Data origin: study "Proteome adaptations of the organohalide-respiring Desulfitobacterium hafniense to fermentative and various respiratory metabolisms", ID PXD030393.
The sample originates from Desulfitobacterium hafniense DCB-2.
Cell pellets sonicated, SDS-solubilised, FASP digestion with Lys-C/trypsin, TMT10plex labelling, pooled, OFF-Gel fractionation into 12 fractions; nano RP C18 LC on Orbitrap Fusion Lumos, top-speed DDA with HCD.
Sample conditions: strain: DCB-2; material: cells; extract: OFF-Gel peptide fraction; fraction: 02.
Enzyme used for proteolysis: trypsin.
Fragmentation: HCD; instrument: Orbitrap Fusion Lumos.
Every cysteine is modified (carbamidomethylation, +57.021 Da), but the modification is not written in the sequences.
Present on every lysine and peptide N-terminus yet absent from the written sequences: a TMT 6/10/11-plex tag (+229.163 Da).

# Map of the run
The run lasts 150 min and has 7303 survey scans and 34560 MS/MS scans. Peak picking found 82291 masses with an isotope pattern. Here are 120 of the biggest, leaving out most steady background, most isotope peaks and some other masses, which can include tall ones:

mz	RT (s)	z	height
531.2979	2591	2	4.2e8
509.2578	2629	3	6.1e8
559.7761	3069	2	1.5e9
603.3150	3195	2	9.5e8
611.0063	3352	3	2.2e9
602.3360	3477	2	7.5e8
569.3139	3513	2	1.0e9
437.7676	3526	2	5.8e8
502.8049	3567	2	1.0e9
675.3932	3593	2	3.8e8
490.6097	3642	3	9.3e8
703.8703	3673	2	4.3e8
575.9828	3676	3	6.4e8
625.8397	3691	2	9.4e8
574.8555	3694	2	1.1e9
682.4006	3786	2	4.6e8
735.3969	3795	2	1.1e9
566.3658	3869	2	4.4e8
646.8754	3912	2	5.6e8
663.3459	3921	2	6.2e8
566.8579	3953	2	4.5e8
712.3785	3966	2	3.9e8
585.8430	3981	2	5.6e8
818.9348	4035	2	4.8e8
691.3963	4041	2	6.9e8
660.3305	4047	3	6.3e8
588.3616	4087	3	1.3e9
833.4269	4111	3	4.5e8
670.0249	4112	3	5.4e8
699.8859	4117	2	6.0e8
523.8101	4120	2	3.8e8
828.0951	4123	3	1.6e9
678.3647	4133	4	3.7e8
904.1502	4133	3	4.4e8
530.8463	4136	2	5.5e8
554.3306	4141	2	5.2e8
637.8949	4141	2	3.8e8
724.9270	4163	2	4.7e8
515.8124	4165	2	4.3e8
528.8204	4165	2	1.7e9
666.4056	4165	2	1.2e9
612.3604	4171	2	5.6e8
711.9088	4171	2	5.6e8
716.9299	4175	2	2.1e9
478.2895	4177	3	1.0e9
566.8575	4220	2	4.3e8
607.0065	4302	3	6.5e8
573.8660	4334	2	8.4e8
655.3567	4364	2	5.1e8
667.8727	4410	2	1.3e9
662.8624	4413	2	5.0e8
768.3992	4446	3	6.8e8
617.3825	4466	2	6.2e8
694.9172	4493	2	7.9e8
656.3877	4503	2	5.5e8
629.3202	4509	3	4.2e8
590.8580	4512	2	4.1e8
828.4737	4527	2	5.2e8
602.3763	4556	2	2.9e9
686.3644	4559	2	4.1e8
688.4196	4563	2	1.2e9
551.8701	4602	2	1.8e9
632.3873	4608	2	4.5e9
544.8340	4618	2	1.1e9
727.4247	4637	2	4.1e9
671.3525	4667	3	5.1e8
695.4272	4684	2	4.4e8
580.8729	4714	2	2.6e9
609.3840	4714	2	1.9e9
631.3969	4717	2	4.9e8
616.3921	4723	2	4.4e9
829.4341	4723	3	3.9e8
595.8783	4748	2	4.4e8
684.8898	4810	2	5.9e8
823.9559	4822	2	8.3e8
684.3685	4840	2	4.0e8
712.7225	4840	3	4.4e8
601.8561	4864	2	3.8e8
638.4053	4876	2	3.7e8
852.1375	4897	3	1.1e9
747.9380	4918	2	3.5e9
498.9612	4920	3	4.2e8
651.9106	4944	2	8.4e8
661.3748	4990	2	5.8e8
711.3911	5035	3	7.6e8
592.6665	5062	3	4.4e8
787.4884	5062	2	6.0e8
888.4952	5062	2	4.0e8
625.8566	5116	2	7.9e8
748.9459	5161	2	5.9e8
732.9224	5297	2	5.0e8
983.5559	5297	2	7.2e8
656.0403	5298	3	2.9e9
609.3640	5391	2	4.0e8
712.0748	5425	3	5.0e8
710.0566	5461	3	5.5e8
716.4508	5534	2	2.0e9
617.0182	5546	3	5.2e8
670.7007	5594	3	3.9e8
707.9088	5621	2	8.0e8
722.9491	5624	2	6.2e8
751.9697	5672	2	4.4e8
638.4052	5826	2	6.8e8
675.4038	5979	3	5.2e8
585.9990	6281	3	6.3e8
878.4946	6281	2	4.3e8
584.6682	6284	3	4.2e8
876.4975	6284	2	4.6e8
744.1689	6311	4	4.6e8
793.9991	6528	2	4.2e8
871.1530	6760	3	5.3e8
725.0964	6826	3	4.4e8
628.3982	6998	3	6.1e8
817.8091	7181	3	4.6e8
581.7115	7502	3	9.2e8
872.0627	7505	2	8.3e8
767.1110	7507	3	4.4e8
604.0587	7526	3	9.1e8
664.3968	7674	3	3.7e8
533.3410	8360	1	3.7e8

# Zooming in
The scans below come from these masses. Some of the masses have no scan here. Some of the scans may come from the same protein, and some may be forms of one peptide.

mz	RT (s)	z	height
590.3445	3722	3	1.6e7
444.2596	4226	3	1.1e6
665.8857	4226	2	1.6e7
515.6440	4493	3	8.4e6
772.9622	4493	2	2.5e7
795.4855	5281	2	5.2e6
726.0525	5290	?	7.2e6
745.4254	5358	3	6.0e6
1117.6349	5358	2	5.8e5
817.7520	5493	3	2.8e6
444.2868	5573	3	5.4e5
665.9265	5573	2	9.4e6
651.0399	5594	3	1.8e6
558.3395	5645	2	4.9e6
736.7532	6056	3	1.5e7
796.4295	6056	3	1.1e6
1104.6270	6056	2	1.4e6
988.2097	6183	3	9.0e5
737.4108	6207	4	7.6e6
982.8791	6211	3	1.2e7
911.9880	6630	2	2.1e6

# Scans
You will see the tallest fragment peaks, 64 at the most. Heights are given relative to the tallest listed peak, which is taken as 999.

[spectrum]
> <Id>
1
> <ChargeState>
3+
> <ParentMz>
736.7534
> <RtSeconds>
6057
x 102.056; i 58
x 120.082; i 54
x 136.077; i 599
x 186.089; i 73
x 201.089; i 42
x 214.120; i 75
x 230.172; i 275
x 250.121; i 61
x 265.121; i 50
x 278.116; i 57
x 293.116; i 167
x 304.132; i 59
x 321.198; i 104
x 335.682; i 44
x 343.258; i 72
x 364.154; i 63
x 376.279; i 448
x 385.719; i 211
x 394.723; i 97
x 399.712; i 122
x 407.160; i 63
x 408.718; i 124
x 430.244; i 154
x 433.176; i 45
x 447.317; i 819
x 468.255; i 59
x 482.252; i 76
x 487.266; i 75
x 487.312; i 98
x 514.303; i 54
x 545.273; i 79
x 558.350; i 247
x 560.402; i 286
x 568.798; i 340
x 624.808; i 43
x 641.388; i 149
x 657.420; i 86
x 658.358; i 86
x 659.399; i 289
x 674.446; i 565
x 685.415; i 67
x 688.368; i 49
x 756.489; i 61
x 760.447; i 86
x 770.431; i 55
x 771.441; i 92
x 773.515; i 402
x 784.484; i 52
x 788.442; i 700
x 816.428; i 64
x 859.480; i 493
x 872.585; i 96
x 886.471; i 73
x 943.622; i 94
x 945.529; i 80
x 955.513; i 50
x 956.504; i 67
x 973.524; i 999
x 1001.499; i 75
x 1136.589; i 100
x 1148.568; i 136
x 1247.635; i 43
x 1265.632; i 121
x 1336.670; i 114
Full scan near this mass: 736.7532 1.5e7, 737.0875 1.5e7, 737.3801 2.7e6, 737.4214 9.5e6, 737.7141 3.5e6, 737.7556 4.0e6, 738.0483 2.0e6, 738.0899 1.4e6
Peaks accounted for:
  376.28 y1 +K
  447.32 y2 +A
  560.40 y3 +L
  674.45 y4 +N
  773.52 y5 +V
  872.59 y6 +V
  943.62 y7 +A
  343.26 b1 +I
  487.31 b3 +GS
  558.35 b4 +A
  659.40 b5 +T
  788.44 b6 +E
  859.48 b7 +A
  973.52 b8 +N
  1136.59 b9 +Y
  1265.63 b10 +E
  1336.67 b11 +A
  657.42 y4-NH3
  756.49 y5-NH3
  641.39 b5-H2O
  770.43 b6-H2O
  955.51 b8-H2O
  956.50 b8-NH3
  760.45 a6
  945.53 a8
  186.09 AN internal
  201.09 EA internal
  214.12 VN internal
  250.12 NY-CO internal
  265.12 YE-CO internal
  278.12 NY internal
  293.12 YE internal
  364.15 YEA internal
  407.16 NYE internal
  102.06 imm. E
  136.08 imm. Y
  230.17 tag ion
Matches:
1) IGSATEANYEAVVNLAK (99%)
From: CO dehydrogenase/acetyl-CoA synthase delta subunit, TIM barrel (Dhaf_2796, B8FXA1)

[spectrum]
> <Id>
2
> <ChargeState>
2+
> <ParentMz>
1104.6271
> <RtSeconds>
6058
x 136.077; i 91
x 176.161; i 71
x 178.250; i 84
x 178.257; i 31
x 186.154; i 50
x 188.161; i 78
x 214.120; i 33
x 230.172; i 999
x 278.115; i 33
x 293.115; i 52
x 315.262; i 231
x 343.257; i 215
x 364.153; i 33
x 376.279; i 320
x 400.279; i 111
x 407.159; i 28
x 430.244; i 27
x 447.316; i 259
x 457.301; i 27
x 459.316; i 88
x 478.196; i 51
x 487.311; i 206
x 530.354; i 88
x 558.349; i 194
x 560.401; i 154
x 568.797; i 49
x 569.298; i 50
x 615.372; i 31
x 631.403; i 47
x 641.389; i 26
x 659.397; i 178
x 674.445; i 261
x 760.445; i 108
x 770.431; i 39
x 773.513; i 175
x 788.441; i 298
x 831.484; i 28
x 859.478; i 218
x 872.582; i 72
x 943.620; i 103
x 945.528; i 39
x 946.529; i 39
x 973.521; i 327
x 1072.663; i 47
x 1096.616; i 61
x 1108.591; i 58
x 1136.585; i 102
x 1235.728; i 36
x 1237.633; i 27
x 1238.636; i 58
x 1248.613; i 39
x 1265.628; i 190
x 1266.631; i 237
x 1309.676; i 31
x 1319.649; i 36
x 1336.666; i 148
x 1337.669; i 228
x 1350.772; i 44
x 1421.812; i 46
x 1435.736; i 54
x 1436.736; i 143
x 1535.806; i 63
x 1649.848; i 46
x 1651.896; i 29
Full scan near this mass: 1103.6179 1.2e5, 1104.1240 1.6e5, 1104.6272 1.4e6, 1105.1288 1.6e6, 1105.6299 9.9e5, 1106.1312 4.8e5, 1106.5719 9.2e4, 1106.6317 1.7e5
The same neutral mass as scan 1, at another charge and at about the same time. Recurring here: scan 1's b11, y1, y2, y3, y4, y5, y6 and y7.
Peaks accounted for:
  376.28 y1 +K
  447.32 y2 +A
  560.40 y3 +L
  674.45 y4 +N
  773.51 y5 +V
  872.58 y6 +V
  943.62 y7 +A
  1072.66 y8 +E
  1235.73 y9 +Y
  343.26 b1 +I
  400.28 b2 +G
  487.31 b3 +S
  558.35 b4 +A
  659.40 b5 +T
  788.44 b6 +E
  859.48 b7 +A
  973.52 b8 +N
  1136.59 b9 +Y
  1265.63 b10 +E
  1336.67 b11 +A
  1435.74 b12 +V
  641.39 b5-H2O
  770.43 b6-H2O
  1248.61 b10-NH3
  1319.65 b11-NH3
  315.26 a1
  459.32 a3
  530.35 a4
  631.40 a5
  760.45 a6
  831.48 a7
  945.53 a8
  1108.59 a9
  1237.63 a10
  214.12 VN internal
  278.12 NY internal
  293.12 YE internal
  364.15 YEA internal
  407.16 NYE internal
  478.20 EANY internal
  136.08 imm. Y
  230.17 tag ion
  946.53 a8 iso1
  1266.63 b10 iso1
  1337.67 b11 iso1
Matches:
1) IGSATEANYEAVVNLAK (99%)
From: CO dehydrogenase/acetyl-CoA synthase delta subunit, TIM barrel (Dhaf_2796, B8FXA1)

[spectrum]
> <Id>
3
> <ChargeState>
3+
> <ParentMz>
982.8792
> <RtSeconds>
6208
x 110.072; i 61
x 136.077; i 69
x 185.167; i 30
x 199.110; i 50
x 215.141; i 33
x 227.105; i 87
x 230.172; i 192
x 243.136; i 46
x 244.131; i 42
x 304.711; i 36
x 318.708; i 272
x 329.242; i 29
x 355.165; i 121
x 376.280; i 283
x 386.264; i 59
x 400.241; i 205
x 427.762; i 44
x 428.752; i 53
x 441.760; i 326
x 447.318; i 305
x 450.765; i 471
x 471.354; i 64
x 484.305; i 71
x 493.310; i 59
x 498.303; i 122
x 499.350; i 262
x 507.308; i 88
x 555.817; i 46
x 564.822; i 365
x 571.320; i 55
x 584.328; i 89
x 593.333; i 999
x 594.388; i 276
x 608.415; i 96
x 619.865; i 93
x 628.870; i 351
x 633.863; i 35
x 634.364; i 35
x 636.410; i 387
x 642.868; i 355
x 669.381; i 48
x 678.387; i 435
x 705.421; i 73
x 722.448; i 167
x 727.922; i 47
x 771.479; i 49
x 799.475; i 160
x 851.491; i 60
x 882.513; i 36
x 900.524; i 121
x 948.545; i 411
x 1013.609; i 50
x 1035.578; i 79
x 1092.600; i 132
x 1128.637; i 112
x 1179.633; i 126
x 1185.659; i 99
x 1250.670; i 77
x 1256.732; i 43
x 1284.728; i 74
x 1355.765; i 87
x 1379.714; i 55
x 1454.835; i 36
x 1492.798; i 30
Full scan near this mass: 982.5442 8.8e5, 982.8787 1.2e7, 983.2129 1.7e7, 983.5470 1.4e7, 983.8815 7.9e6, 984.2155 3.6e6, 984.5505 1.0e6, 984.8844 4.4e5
Peaks accounted for:
  376.28 y1 +K
  447.32 y2 +A
  594.39 y3 +F
  722.45 y4 +Q
  851.49 y5 +E
  948.55 y6 +P
  1035.58 y7 +S
  1092.60 y8 +G
  1179.63 y9 +S
  1250.67 y10 +A
  1379.71 y11 +E
  1492.80 y12 +I
  329.24 b1 +V
  386.26 b2 +G
  499.35 b3 +L
  636.41 b4 +H
  318.71 b4++
  799.48 b5 +Y
  400.24 b5++
  900.52 b6 +T
  450.77 b6++
  1013.61 b7 +I
  507.31 b7++
  1128.64 b8 +D
  564.82 b8++
  1185.66 b9 +G
  593.33 b9++
  1284.73 b10 +V
  642.87 b10++
  1355.77 b11 +A
  678.39 b11++
  1454.84 b12 +V
  727.92 b12++
  705.42 y4-NH3
  882.51 b6-H2O
  441.76 b6-H2O++
  498.30 b7-H2O++
  555.82 b8-H2O++
  584.33 b9-H2O++
  633.86 b10-H2O++
  669.38 b11-H2O++
  471.35 a3
  608.42 a4
  771.48 a5
  1256.73 a10
  199.11 PE-CO internal
  215.14 TI internal
  227.11 PE internal
  243.14 IE internal
  355.17 PEQ internal
  110.07 imm. H
  136.08 imm. Y
  230.17 tag ion
  634.36 b10-H2O++ iso1
Matches:
1) VGLHYTIDGVAVIEASGSPEQFAK (99%)
From: CO dehydrogenase/acetyl-CoA synthase delta subunit, TIM barrel (Dhaf_2796, B8FXA1)

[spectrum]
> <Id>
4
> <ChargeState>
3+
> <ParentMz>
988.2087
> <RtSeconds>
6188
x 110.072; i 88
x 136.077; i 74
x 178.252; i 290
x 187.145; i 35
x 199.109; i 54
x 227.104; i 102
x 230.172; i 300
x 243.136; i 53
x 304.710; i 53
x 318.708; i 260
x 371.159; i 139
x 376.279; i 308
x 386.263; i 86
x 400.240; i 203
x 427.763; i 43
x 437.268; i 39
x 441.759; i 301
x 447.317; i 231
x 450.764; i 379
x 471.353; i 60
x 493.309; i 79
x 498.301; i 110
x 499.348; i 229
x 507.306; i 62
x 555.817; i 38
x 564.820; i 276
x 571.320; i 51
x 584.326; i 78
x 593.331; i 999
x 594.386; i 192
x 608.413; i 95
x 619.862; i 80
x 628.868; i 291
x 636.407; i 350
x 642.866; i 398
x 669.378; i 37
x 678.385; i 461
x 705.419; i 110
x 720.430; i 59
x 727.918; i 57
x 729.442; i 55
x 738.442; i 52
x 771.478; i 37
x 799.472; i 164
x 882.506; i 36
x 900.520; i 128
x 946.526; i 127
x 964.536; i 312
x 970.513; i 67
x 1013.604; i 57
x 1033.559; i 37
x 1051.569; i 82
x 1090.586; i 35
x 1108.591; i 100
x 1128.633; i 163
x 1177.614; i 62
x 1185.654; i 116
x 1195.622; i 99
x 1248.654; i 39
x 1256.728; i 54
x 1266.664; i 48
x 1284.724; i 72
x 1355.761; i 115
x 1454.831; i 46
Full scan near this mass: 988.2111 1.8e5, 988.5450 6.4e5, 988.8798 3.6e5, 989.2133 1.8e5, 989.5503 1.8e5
Compared with scan 3, this peptide measures about 15.99 Da heavier. The peaks in common include that scan's b10++, b11, b11++, b12, b12++, y1, y2 and y3. Moved by the same mass: scan 3's y6 to 964.54, y7 to 1051.57, y8 to 1108.59, y9 to 1195.62, y10 to 1266.66.
Peaks accounted for:
  376.28 y1 +K
  447.32 y2 +A
  594.39 y3 +F
  964.54 y6 +P(ox)EQ
  1051.57 y7 +S
  1108.59 y8 +G
  1195.62 y9 +S
  1266.66 y10 +A
  386.26 b2 +VG
  499.35 b3 +L
  636.41 b4 +H
  318.71 b4++
  799.47 b5 +Y
  400.24 b5++
  900.52 b6 +T
  450.76 b6++
  1013.60 b7 +I
  507.31 b7++
  1128.63 b8 +D
  564.82 b8++
  1185.65 b9 +G
  593.33 b9++
  1284.72 b10 +V
  642.87 b10++
  1355.76 b11 +A
  678.39 b11++
  1454.83 b12 +V
  727.92 b12++
  705.42 y4-NH3
  946.53 y6-H2O
  1033.56 y7-H2O
  1090.59 y8-H2O
  1177.61 y9-H2O
  1248.65 y10-H2O
  882.51 b6-H2O
  441.76 b6-H2O++
  498.30 b7-H2O++
  555.82 b8-H2O++
  584.33 b9-H2O++
  669.38 b11-H2O++
  471.35 a3
  608.41 a4
  771.48 a5
  1256.73 a10
  243.14 IE internal
  371.16 P(ox)EQ internal
  110.07 imm. H
  136.08 imm. Y
  230.17 tag ion
Matches:
1) VGLHYTIDGVAVIEASGSP(ox)EQFAK (55%)
2) something unlisted (45%)
From: CO dehydrogenase/acetyl-CoA synthase delta subunit, TIM barrel (Dhaf_2796, B8FXA1), if the peptide is right

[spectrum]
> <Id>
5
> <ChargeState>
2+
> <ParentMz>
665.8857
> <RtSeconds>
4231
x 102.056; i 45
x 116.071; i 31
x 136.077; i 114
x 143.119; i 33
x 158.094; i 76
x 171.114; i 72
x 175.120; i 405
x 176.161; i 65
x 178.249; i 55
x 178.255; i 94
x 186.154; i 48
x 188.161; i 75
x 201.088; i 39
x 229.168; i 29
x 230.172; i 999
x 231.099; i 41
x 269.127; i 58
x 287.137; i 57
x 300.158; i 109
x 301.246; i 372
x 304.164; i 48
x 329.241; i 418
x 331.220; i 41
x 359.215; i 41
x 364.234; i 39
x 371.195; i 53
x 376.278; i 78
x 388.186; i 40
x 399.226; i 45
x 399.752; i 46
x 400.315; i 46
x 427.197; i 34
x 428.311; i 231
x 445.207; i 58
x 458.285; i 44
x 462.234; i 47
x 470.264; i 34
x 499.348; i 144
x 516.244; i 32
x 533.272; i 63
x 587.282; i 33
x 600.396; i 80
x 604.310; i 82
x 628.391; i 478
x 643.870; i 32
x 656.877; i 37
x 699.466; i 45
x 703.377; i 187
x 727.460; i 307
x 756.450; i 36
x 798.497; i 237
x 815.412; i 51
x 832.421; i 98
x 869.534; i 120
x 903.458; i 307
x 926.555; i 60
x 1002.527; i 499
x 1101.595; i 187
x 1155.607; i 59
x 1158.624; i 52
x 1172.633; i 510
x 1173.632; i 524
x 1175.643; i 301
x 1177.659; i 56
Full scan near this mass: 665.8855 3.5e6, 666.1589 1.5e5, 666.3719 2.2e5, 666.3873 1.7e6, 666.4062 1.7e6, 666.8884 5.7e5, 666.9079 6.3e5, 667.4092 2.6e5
Peaks accounted for:
  175.12 y1 +R
  304.16 y2 +E
  462.23 y4 +GT
  533.27 y5 +A
  604.31 y6 +A
  703.38 y7 +V
  832.42 y8 +Q(deam)
  903.46 y9 +A
  1002.53 y10 +V
  329.24 b1 +V
  428.31 b2 +V
  499.35 b3 +A
  628.39 b4 +Q(deam)
  727.46 b5 +V
  798.50 b6 +A
  869.53 b7 +A
  926.56 b8 +G
  158.09 y1-NH3
  287.14 y2-NH3
  388.19 y3-NH3
  445.21 y4-NH3
  516.24 y5-NH3
  587.28 y6-NH3
  301.25 a1
  400.32 a2
  600.40 a4
  699.47 a5
  656.88 prec-H2O++
  143.12 VA-CO internal
  171.11 VA internal
  201.09 AQ(deam) internal
  231.10 TE internal
  300.16 VAQ(deam) internal
  371.20 AQ(deam)VA internal
  399.23 VAQ(deam)V internal
  102.06 imm. E
  230.17 tag ion
Matches:
1) VVAQ(deam)VAAGTER (99%)
From: CO dehydrogenase/acetyl-CoA synthase delta subunit, TIM barrel (Dhaf_2796, B8FXA1)

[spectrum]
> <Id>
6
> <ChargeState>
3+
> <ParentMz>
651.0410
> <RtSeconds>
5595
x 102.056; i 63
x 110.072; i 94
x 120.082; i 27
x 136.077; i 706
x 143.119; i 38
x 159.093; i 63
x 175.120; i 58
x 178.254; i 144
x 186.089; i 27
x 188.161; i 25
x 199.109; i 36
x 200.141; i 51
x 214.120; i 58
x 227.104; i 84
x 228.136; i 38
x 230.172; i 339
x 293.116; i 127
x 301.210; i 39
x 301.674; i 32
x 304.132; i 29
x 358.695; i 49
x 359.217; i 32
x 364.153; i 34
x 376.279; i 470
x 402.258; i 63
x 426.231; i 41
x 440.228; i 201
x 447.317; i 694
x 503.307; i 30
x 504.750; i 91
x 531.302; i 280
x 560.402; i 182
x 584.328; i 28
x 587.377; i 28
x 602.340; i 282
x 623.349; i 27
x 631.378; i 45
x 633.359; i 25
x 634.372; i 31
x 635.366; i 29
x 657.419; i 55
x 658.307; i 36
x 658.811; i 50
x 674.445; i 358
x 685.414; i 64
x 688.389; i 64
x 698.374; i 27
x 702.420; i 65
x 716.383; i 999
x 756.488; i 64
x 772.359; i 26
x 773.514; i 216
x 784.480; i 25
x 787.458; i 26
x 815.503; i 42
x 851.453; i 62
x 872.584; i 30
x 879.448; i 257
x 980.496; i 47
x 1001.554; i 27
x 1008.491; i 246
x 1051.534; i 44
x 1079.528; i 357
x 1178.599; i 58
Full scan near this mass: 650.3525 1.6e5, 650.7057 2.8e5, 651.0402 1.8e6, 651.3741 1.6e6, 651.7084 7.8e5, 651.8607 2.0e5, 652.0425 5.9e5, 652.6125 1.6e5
Relative to scan 1, this peptide measures about 257.14 Da lighter. The peaks in common include that scan's y1, y2, y3, y4, y5 and y6. Shifted by that mass: scan 1's b4 to 301.21 (b1 here), b5 to 402.26 (b2 here), b6 to 531.30 (b3 here), b7 to 602.34 (b4 here), b8 to 716.38 (b5 here).
Peaks accounted for:
  376.28 y1 +K
  447.32 y2 +A
  560.40 y3 +L
  674.45 y4 +N
  773.51 y5 +V
  872.58 y6 +V
  301.21 b1 +A
  402.26 b2 +T
  531.30 b3 +E
  602.34 b4 +A
  716.38 b5 +N
  879.45 b6 +Y
  1008.49 b7 +E
  1079.53 b8 +A
  1178.60 b9 +V
  657.42 y4-NH3
  756.49 y5-NH3
  584.33 b4-H2O
  698.37 b5-H2O
  503.31 a3
  688.39 a5
  851.45 a6
  980.50 a7
  1051.53 a8
  186.09 AN internal
  200.14 NL-CO internal
  214.12 VN internal
  228.14 NL internal
  293.12 YE internal
  364.15 YEA internal
  102.06 imm. E
  136.08 imm. Y
  230.17 tag ion
Matches:
1) ATEANYEAVVNLAK (99%)
From: CO dehydrogenase/acetyl-CoA synthase delta subunit, TIM barrel (Dhaf_2796, B8FXA1)

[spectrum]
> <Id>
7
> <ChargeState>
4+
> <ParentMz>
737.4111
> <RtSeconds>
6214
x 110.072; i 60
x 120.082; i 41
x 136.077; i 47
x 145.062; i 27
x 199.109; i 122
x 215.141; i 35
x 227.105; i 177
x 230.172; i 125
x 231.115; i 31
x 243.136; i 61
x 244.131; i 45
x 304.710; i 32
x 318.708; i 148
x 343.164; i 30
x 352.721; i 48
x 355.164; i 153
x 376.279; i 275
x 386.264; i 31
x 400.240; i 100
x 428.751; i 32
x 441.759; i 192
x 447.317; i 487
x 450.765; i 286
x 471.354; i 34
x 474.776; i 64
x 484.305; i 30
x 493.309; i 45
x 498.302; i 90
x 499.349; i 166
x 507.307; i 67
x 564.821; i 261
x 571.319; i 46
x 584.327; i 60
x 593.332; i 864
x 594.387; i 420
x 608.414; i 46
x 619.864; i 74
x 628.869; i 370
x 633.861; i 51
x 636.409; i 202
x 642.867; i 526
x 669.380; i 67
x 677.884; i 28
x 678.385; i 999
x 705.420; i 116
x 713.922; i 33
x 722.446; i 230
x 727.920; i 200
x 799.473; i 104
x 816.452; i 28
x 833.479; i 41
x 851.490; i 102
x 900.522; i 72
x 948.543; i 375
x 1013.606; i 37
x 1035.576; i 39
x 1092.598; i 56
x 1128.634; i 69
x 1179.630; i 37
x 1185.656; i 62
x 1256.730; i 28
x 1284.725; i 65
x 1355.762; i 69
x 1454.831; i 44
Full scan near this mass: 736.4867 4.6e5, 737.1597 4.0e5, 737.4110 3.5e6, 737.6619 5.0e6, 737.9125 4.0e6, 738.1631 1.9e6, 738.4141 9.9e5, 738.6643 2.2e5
Same neutral mass as scan 3, in a different charge state and at about the same time. Recurring here: scan 3's y2, y3, y4, y5, y6, y7, y8 and y9.
Peaks accounted for:
  376.28 y1 +K
  447.32 y2 +A
  594.39 y3 +F
  722.45 y4 +Q
  851.49 y5 +E
  948.54 y6 +P
  474.78 y6++
  1035.58 y7 +S
  1092.60 y8 +G
  1179.63 y9 +S
  386.26 b2 +VG
  499.35 b3 +L
  636.41 b4 +H
  318.71 b4++
  799.47 b5 +Y
  400.24 b5++
  900.52 b6 +T
  450.77 b6++
  1013.61 b7 +I
  507.31 b7++
  1128.63 b8 +D
  564.82 b8++
  1185.66 b9 +G
  593.33 b9++
  1284.73 b10 +V
  642.87 b10++
  1355.76 b11 +A
  678.39 b11++
  1454.83 b12 +V
  727.92 b12++
  705.42 y4-NH3
  833.48 y5-H2O
  441.76 b6-H2O++
  498.30 b7-H2O++
  584.33 b9-H2O++
  633.86 b10-H2O++
  669.38 b11-H2O++
  471.35 a3
  608.41 a4
  1256.73 a10
  145.06 SG internal
  199.11 PE-CO internal
  215.14 TI internal
  227.11 PE internal
  243.14 IE internal
  343.16 DGVA internal
  355.16 PEQ internal
  110.07 imm. H
  120.08 imm. F
  136.08 imm. Y
  230.17 tag ion
Matches:
1) VGLHYTIDGVAVIEASGSPEQFAK (99%)
From: CO dehydrogenase/acetyl-CoA synthase delta subunit, TIM barrel (Dhaf_2796, B8FXA1)

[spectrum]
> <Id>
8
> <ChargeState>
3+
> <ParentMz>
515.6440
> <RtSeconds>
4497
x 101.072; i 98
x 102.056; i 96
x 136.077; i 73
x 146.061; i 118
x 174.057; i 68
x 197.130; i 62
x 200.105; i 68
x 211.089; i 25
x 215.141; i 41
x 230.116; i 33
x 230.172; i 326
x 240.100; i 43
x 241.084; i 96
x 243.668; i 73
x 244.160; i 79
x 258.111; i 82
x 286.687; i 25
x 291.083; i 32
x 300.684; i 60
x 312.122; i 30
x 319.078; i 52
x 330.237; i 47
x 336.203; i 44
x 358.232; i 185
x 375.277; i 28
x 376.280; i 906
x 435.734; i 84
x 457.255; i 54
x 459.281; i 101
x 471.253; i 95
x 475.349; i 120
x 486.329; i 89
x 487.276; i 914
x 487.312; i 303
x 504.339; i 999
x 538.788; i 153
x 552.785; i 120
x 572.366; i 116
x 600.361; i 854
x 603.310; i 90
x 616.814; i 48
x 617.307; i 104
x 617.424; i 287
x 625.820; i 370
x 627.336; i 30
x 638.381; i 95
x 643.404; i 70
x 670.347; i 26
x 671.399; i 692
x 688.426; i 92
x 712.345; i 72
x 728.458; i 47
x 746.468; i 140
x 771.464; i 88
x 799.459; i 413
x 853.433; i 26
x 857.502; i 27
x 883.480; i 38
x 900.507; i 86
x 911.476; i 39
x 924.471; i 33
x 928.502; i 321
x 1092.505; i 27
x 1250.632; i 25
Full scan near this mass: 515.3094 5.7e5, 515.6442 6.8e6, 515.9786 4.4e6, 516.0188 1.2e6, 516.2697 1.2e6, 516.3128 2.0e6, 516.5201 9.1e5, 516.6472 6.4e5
Peaks accounted for:
  376.28 y1 +K
  504.34 y2 +Q
  617.42 y3 +I
  746.47 y4 +E
  358.23 b1 +Q
  487.28 b2 +E
  600.36 b3 +L
  671.40 b4 +A
  799.46 b5 +Q
  928.50 b6 +E
  486.33 y2-H2O
  487.31 y2-NH3
  244.16 y2-NH3++
  728.46 y4-H2O
  857.50 y5-NH3
  911.48 b6-NH3
  330.24 a1
  459.28 a2
  572.37 a3
  643.40 a4
  771.46 a5
  900.51 a6
  200.11 AQ internal
  230.12 QE-CO internal
  240.10 QE-H2O internal
  258.11 QE internal
  101.07 imm. Q
  102.06 imm. E
  230.17 tag ion
Matches:
1) QELAQEIQK (99%)
From: Extracellular solute-binding protein family 5 (Dhaf_0337, B8G0Y5)

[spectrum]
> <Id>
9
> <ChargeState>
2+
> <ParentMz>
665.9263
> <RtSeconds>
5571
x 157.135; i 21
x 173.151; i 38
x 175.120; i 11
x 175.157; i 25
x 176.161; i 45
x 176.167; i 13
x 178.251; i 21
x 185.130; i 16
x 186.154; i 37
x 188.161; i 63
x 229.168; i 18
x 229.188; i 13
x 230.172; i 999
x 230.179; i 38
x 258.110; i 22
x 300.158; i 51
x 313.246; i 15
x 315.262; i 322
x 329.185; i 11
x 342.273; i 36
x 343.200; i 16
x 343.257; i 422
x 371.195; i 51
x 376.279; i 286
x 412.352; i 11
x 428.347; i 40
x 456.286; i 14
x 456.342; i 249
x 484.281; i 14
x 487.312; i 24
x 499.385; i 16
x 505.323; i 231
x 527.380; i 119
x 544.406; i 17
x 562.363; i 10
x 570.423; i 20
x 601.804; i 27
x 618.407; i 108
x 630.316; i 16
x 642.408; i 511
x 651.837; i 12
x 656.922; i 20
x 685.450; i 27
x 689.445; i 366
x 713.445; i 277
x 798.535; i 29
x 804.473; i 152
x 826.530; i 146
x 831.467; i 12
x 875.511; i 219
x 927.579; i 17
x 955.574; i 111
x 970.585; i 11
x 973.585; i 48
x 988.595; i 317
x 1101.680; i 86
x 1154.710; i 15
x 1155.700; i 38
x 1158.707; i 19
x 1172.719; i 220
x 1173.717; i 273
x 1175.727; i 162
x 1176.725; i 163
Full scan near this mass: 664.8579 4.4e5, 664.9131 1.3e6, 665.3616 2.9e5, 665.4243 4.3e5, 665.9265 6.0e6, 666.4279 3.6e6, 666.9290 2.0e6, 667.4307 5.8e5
Peaks accounted for:
  376.28 y1 +K
  505.32 y2 +E
  618.41 y3 +I
  689.45 y4 +A
  804.47 y5 +D
  875.51 y6 +A
  988.60 y7 +L
  343.26 b1 +I
  456.34 b2 +L
  527.38 b3 +A
  642.41 b4 +D
  713.45 b5 +A
  826.53 b6 +I
  955.57 b7 +E
  487.31 y2-H2O
  970.59 y7-H2O
  315.26 a1
  428.35 a2
  499.39 a3
  685.45 a5
  798.54 a6
  927.58 a7
  656.92 prec-H2O++
  157.14 LA-CO internal
  185.13 LA internal
  258.11 ADA internal
  300.16 LAD internal
  371.20 LADA internal
  230.17 tag ion
Matches:
1) ILADAIEK (99%)
From: RNA polymerase, sigma 28 subunit, FliA/WhiG (Dhaf_4127, B8FTP4)

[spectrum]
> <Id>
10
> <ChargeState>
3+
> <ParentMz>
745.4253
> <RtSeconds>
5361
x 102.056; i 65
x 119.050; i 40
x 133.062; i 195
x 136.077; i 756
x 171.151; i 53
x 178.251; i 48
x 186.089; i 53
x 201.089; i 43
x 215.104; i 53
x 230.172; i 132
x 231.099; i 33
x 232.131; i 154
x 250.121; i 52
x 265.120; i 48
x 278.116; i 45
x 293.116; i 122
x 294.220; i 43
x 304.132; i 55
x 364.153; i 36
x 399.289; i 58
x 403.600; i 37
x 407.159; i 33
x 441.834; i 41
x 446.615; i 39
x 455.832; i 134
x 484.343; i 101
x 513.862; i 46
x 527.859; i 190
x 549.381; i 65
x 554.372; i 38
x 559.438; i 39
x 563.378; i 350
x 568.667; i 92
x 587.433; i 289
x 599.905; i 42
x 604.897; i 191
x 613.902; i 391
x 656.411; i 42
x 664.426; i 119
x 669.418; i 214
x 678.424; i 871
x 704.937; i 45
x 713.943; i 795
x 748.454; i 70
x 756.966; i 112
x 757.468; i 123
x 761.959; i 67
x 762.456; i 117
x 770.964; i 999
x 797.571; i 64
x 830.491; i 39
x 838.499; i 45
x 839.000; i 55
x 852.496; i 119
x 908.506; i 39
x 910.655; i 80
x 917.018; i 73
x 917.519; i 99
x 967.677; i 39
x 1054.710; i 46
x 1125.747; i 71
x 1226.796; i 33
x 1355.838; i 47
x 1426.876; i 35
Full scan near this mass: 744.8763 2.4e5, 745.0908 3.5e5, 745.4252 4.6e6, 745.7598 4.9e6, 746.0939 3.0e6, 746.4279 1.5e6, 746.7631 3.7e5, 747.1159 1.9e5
Peaks accounted for:
  133.06 y1 +N
  232.13 y2 +V
  587.43 b1 +K
  294.22 b1++
  797.57 b3 +PL
  399.29 b3++
  910.66 b4 +I
  455.83 b4++
  967.68 b5 +G
  484.34 b5++
  1054.71 b6 +S
  527.86 b6++
  1125.75 b7 +A
  563.38 b7++
  1226.80 b8 +T
  613.90 b8++
  1355.84 b9 +E
  678.42 b9++
  1426.88 b10 +A
  713.94 b10++
  770.96 b11++ +N
  852.50 b12++ +Y
  917.02 b13++ +E
  215.10 y2-NH3
  554.37 b7-H2O++
  604.90 b8-H2O++
  669.42 b9-H2O++
  704.94 b10-H2O++
  761.96 b11-H2O++
  762.46 b11-NH3++
  908.51 b13-NH3++
  559.44 a1
  186.09 AN internal
  201.09 EA internal
  231.10 TE internal
  250.12 NY-CO internal
  265.12 YE-CO internal
  278.12 NY internal
  293.12 YE internal
  364.15 YEA internal
  407.16 NYE internal
  102.06 imm. E
  136.08 imm. Y
  230.17 tag ion
  917.52 b13++ iso1
Matches:
1) KPLIGSATEANYEAVVN (99%)
From: CO dehydrogenase/acetyl-CoA synthase delta subunit, TIM barrel (Dhaf_2796, B8FXA1)

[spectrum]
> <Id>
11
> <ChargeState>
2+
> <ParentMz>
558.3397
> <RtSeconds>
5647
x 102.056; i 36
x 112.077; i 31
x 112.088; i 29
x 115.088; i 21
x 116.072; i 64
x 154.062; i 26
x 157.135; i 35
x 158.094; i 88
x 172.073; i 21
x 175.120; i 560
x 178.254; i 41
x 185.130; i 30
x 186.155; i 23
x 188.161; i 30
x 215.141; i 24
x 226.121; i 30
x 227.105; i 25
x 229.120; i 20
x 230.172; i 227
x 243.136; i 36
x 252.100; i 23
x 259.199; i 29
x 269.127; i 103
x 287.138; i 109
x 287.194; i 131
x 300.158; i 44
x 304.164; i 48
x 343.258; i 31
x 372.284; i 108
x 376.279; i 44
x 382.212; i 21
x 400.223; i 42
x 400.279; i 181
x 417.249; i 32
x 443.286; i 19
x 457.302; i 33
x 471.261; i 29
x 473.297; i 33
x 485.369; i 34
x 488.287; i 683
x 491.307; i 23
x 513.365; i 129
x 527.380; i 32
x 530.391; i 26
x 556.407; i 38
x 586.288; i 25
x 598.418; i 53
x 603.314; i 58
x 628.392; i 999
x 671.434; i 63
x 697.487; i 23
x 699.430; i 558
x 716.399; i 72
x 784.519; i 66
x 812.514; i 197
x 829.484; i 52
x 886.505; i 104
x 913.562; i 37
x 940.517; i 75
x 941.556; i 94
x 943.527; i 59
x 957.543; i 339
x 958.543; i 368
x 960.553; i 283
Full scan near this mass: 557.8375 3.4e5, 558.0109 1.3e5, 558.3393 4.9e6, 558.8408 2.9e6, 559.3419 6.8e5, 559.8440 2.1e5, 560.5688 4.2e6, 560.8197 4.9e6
Peaks accounted for:
  175.12 y1 +R
  304.16 y2 +E
  417.25 y3 +L
  488.29 y4 +A
  603.31 y5 +D
  716.40 y6 +L
  829.48 y7 +L
  287.19 b1 +G
  400.28 b2 +L
  513.37 b3 +L
  628.39 b4 +D
  699.43 b5 +A
  812.51 b6 +L
  941.56 b7 +E
  158.09 y1-NH3
  287.14 y2-NH3
  400.22 y3-NH3
  471.26 y4-NH3
  586.29 y5-NH3
  259.20 a1
  372.28 a2
  485.37 a3
  671.43 a5
  784.52 a6
  913.56 a7
  157.14 AL-CO internal
  185.13 AL internal
  215.14 LE-CO internal
  229.12 LD internal
  243.14 LE internal
  300.16 LDA internal
  102.06 imm. E
  112.09 imm. R-NH3
  230.17 tag ion
Matches:
1) GLLDALER (99%)
From: RNA polymerase, sigma 28 subunit, FliA/WhiG (Dhaf_4127, B8FTP4)

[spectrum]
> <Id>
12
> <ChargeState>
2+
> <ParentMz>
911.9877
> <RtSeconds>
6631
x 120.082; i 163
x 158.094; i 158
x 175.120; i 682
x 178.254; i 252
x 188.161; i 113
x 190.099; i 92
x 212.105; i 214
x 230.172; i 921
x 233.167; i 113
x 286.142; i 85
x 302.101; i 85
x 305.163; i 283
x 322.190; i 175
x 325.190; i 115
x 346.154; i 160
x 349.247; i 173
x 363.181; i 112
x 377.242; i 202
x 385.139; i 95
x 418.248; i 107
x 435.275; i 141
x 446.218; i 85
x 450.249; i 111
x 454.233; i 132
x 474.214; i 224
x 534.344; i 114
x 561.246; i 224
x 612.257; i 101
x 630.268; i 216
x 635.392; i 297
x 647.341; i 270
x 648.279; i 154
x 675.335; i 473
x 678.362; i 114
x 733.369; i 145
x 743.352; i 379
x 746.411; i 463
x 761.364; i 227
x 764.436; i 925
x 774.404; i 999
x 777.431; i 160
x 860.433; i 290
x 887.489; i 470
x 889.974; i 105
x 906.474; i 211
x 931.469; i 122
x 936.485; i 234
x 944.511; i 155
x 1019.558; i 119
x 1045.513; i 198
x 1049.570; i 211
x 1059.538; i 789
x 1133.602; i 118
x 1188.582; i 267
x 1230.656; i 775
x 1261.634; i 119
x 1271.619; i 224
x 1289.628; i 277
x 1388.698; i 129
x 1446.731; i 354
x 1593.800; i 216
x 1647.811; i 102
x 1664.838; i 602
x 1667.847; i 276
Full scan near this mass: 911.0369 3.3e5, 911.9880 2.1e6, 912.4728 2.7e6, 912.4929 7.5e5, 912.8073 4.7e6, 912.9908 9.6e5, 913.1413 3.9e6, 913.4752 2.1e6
Peaks accounted for:
  175.12 y1 +R
  322.19 y2 +F
  435.28 y3 +L
  534.34 y4 +V
  635.39 y5 +T
  764.44 y6 +E
  936.49 y8 +GD
  1049.57 y9 +L
  1446.73 y14
  377.24 b1 +F
  675.34 b5
  774.40 b6 +V
  887.49 b7 +L
  944.51 b8 +G
  1059.54 b9 +D
  1188.58 b10 +E
  1289.63 b11 +T
  1388.70 b12 +V
  158.09 y1-NH3
  305.16 y2-NH3
  418.25 y3-NH3
  1271.62 b11-H2O
  349.25 a1
  647.34 a5
  746.41 a6
  1261.63 a11
  286.14 LGD internal
  302.10 GDE internal
  120.08 imm. F
  230.17 tag ion
Matches:
1) FGN(-nh3)GSVLGDETVLFR (70%)
2) something unlisted (30%)
From: CO dehydrogenase/acetyl-CoA synthase delta subunit, TIM barrel (Dhaf_2796, B8FXA1), if the peptide is right

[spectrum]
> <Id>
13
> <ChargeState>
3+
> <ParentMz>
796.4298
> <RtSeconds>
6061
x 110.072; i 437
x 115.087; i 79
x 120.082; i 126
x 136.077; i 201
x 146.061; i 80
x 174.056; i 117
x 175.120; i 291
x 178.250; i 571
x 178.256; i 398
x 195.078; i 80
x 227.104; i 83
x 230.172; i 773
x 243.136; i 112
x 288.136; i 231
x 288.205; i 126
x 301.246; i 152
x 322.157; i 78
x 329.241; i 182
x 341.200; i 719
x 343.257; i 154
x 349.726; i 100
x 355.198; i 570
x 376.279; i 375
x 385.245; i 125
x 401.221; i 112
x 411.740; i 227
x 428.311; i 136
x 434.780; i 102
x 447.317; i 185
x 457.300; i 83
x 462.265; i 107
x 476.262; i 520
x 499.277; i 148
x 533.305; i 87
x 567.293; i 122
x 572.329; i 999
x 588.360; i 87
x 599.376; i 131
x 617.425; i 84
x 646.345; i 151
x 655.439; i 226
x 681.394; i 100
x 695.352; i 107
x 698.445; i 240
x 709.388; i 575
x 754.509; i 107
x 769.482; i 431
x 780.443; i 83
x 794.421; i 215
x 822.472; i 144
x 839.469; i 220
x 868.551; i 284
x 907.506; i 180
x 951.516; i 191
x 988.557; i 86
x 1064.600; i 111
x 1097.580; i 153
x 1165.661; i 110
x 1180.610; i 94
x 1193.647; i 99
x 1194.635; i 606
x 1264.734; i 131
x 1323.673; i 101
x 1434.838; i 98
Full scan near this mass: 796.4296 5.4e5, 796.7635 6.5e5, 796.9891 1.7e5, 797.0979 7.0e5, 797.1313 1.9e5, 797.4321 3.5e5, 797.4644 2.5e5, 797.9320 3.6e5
Peaks accounted for:
  175.12 y1 +R
  567.29 y4 +TYQ
  695.35 y5 +Q
  794.42 y6 +V
  907.51 y7 +L
  1097.58 y8 +W(kyn)
  1194.64 y9 +P
  1323.67 y10 +E
  343.26 b1 +I
  457.30 b2 +N
  572.33 b3 +D
  709.39 b4 +H
  355.20 b4++
  822.47 b5 +L
  411.74 b5++
  951.52 b6 +E
  476.26 b6++
  1064.60 b7 +L
  1193.65 b8 +E
  681.39 a4
  227.10 EP internal
  243.14 LE internal
  288.14 PW(kyn) internal
  401.22 PW(kyn)L internal
  110.07 imm. H
  136.08 imm. Y
  230.17 tag ion
Matches:
1) INDHLELEPW(kyn)LVQTYQR (90%)
From: Extracellular solute-binding protein family 5 (Dhaf_0337, B8G0Y5)

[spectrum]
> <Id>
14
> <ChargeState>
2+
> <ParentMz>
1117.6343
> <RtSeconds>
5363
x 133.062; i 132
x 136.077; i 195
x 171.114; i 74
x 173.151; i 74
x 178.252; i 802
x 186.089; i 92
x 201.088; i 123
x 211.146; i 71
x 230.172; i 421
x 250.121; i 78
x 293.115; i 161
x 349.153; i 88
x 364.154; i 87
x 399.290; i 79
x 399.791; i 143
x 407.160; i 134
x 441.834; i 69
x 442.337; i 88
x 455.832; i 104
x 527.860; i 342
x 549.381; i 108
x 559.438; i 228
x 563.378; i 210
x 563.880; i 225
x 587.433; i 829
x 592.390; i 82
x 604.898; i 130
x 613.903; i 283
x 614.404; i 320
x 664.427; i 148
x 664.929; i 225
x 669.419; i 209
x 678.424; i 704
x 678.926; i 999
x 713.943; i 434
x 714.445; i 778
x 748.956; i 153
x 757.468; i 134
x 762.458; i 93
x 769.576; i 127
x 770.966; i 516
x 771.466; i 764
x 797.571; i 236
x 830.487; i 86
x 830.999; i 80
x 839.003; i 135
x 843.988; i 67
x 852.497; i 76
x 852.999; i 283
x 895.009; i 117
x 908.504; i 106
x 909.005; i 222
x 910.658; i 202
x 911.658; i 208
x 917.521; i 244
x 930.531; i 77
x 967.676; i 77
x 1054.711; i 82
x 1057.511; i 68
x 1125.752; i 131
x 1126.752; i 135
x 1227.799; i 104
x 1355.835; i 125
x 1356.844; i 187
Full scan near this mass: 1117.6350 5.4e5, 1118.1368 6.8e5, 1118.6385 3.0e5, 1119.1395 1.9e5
Same neutral mass as scan 10, at another charge and at about the same time. Shared peaks include that scan's b7, b8++, b9, b9++, b10++, b11++, b12++ and y1.
Peaks accounted for:
  133.06 y1 +N
  587.43 b1 +K
  797.57 b3 +PL
  910.66 b4 +I
  967.68 b5 +G
  1054.71 b6 +S
  1125.75 b7 +A
  613.90 b8++ +T
  1355.84 b9 +E
  678.42 b9++
  713.94 b10++ +A
  770.97 b11++ +N
  852.50 b12++ +Y
  604.90 b8-H2O++
  669.42 b9-H2O++
  762.46 b11-NH3++
  843.99 b12-NH3++
  908.50 b13-NH3++
  559.44 a1
  769.58 a3
  349.15 ANY internal
  364.15 YEA internal
  407.16 NYE internal
  136.08 imm. Y
  230.17 tag ion
  614.40 b8++ iso1
  678.93 b9++ iso1
  771.47 b11++ iso1
  909.01 b13-NH3++ iso1
  911.66 b4 iso1
  1126.75 b7 iso1
  1356.84 b9 iso1
Matches:
1) KPLIGSATEANYEAVVN (99%)
From: CO dehydrogenase/acetyl-CoA synthase delta subunit, TIM barrel (Dhaf_2796, B8FXA1)

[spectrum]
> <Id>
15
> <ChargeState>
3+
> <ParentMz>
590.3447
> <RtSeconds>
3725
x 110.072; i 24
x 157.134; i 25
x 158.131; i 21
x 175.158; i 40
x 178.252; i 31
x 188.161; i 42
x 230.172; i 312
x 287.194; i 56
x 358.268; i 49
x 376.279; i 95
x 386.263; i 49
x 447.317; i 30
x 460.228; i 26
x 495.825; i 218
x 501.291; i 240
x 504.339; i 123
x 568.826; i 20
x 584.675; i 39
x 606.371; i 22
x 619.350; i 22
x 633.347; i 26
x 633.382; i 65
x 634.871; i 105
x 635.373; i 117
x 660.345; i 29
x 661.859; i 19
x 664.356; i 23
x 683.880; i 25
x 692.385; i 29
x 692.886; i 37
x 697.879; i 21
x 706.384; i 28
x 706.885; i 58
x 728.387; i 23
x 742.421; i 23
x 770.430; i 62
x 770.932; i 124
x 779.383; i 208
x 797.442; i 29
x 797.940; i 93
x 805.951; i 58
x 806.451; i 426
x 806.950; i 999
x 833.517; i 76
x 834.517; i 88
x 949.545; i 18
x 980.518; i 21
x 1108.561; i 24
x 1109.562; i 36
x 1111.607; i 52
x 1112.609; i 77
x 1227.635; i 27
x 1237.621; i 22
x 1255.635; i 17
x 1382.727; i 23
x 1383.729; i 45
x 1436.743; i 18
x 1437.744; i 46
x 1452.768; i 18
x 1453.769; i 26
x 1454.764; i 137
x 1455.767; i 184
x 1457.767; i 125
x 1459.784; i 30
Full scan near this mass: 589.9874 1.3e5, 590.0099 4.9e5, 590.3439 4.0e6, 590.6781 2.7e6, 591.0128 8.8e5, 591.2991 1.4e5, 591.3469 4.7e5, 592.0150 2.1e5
Peaks accounted for:
  376.28 y1 +K
  447.32 y2 +A
  504.34 y3 +G
  633.38 y4 +E
  495.83 y5++ +K
  634.87 y7++ +YD
  692.39 y8++ +D
  287.19 b1 +G
  386.26 b2 +V
  501.29 b3 +D
  664.36 b4 +Y
  779.38 b5 +D
  568.83 b6++ +K
  633.35 b7++ +E
  661.86 b8++ +G
  358.27 a2
  584.68 prec-NH3+++
  230.17 tag ion
  635.37 y7++ iso1
  692.89 y8++ iso1
Matches:
1) GVDYDKEGAK (99%)
From: Extracellular solute-binding protein family 5 (Dhaf_0337, B8G0Y5)

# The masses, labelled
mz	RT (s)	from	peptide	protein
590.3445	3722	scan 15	GVDYDKEGAK	Extracellular solute-binding protein family 5 (B8G0Y5)
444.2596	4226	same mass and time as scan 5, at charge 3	VVAQ(deam)VAAGTER	CO dehydrogenase/acetyl-CoA synthase delta subunit, TIM barrel (B8FXA1)
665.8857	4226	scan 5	VVAQ(deam)VAAGTER	CO dehydrogenase/acetyl-CoA synthase delta subunit, TIM barrel (B8FXA1)
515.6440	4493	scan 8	QELAQEIQK	Extracellular solute-binding protein family 5 (B8G0Y5)
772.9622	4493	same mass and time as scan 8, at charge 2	QELAQEIQK	Extracellular solute-binding protein family 5 (B8G0Y5)
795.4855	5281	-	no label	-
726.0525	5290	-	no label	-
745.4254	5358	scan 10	KPLIGSATEANYEAVVN	CO dehydrogenase/acetyl-CoA synthase delta subunit, TIM barrel (B8FXA1)
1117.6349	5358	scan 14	KPLIGSATEANYEAVVN	CO dehydrogenase/acetyl-CoA synthase delta subunit, TIM barrel (B8FXA1)
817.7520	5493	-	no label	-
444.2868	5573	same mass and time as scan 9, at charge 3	ILADAIEK	RNA polymerase, sigma 28 subunit, FliA/WhiG (B8FTP4)
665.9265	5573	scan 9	ILADAIEK	RNA polymerase, sigma 28 subunit, FliA/WhiG (B8FTP4)
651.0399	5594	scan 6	ATEANYEAVVNLAK	CO dehydrogenase/acetyl-CoA synthase delta subunit, TIM barrel (B8FXA1)
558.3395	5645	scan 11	GLLDALER	RNA polymerase, sigma 28 subunit, FliA/WhiG (B8FTP4)
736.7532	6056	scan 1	IGSATEANYEAVVNLAK	CO dehydrogenase/acetyl-CoA synthase delta subunit, TIM barrel (B8FXA1)
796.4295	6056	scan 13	INDHLELEPW(kyn)LVQTYQR	Extracellular solute-binding protein family 5 (B8G0Y5)
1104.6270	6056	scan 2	IGSATEANYEAVVNLAK	CO dehydrogenase/acetyl-CoA synthase delta subunit, TIM barrel (B8FXA1)
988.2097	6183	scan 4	VGLHYTIDGVAVIEASGSP(ox)EQFAK (uncertain)	CO dehydrogenase/acetyl-CoA synthase delta subunit, TIM barrel (B8FXA1), if the peptide is right
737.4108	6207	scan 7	VGLHYTIDGVAVIEASGSPEQFAK	CO dehydrogenase/acetyl-CoA synthase delta subunit, TIM barrel (B8FXA1)
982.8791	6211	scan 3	VGLHYTIDGVAVIEASGSPEQFAK	CO dehydrogenase/acetyl-CoA synthase delta subunit, TIM barrel (B8FXA1)
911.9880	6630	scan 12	FGN(-nh3)GSVLGDETVLFR (uncertain)	CO dehydrogenase/acetyl-CoA synthase delta subunit, TIM barrel (B8FXA1), if the peptide is right

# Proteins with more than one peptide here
- Scans 1, 2, 3, 5, 6, 7, 10 and 14: 5 peptides of CO dehydrogenase/acetyl-CoA synthase delta subunit, TIM barrel (Dhaf_2796, B8FXA1). These scans cover residues 119-153 and 176-195 of its 440 residues. Scans 4 and 12 may belong here too.
- Scans 8, 13 and 15: 3 peptides of Extracellular solute-binding protein family 5 (Dhaf_0337, B8G0Y5). These scans cover residues 79-95, 328-337 and 468-476 of its 521 residues.
- Scans 9 and 11: 2 peptides of RNA polymerase, sigma 28 subunit, FliA/WhiG (Dhaf_4127, B8FTP4). These scans cover residues 52-59 and 185-192 of its 248 residues.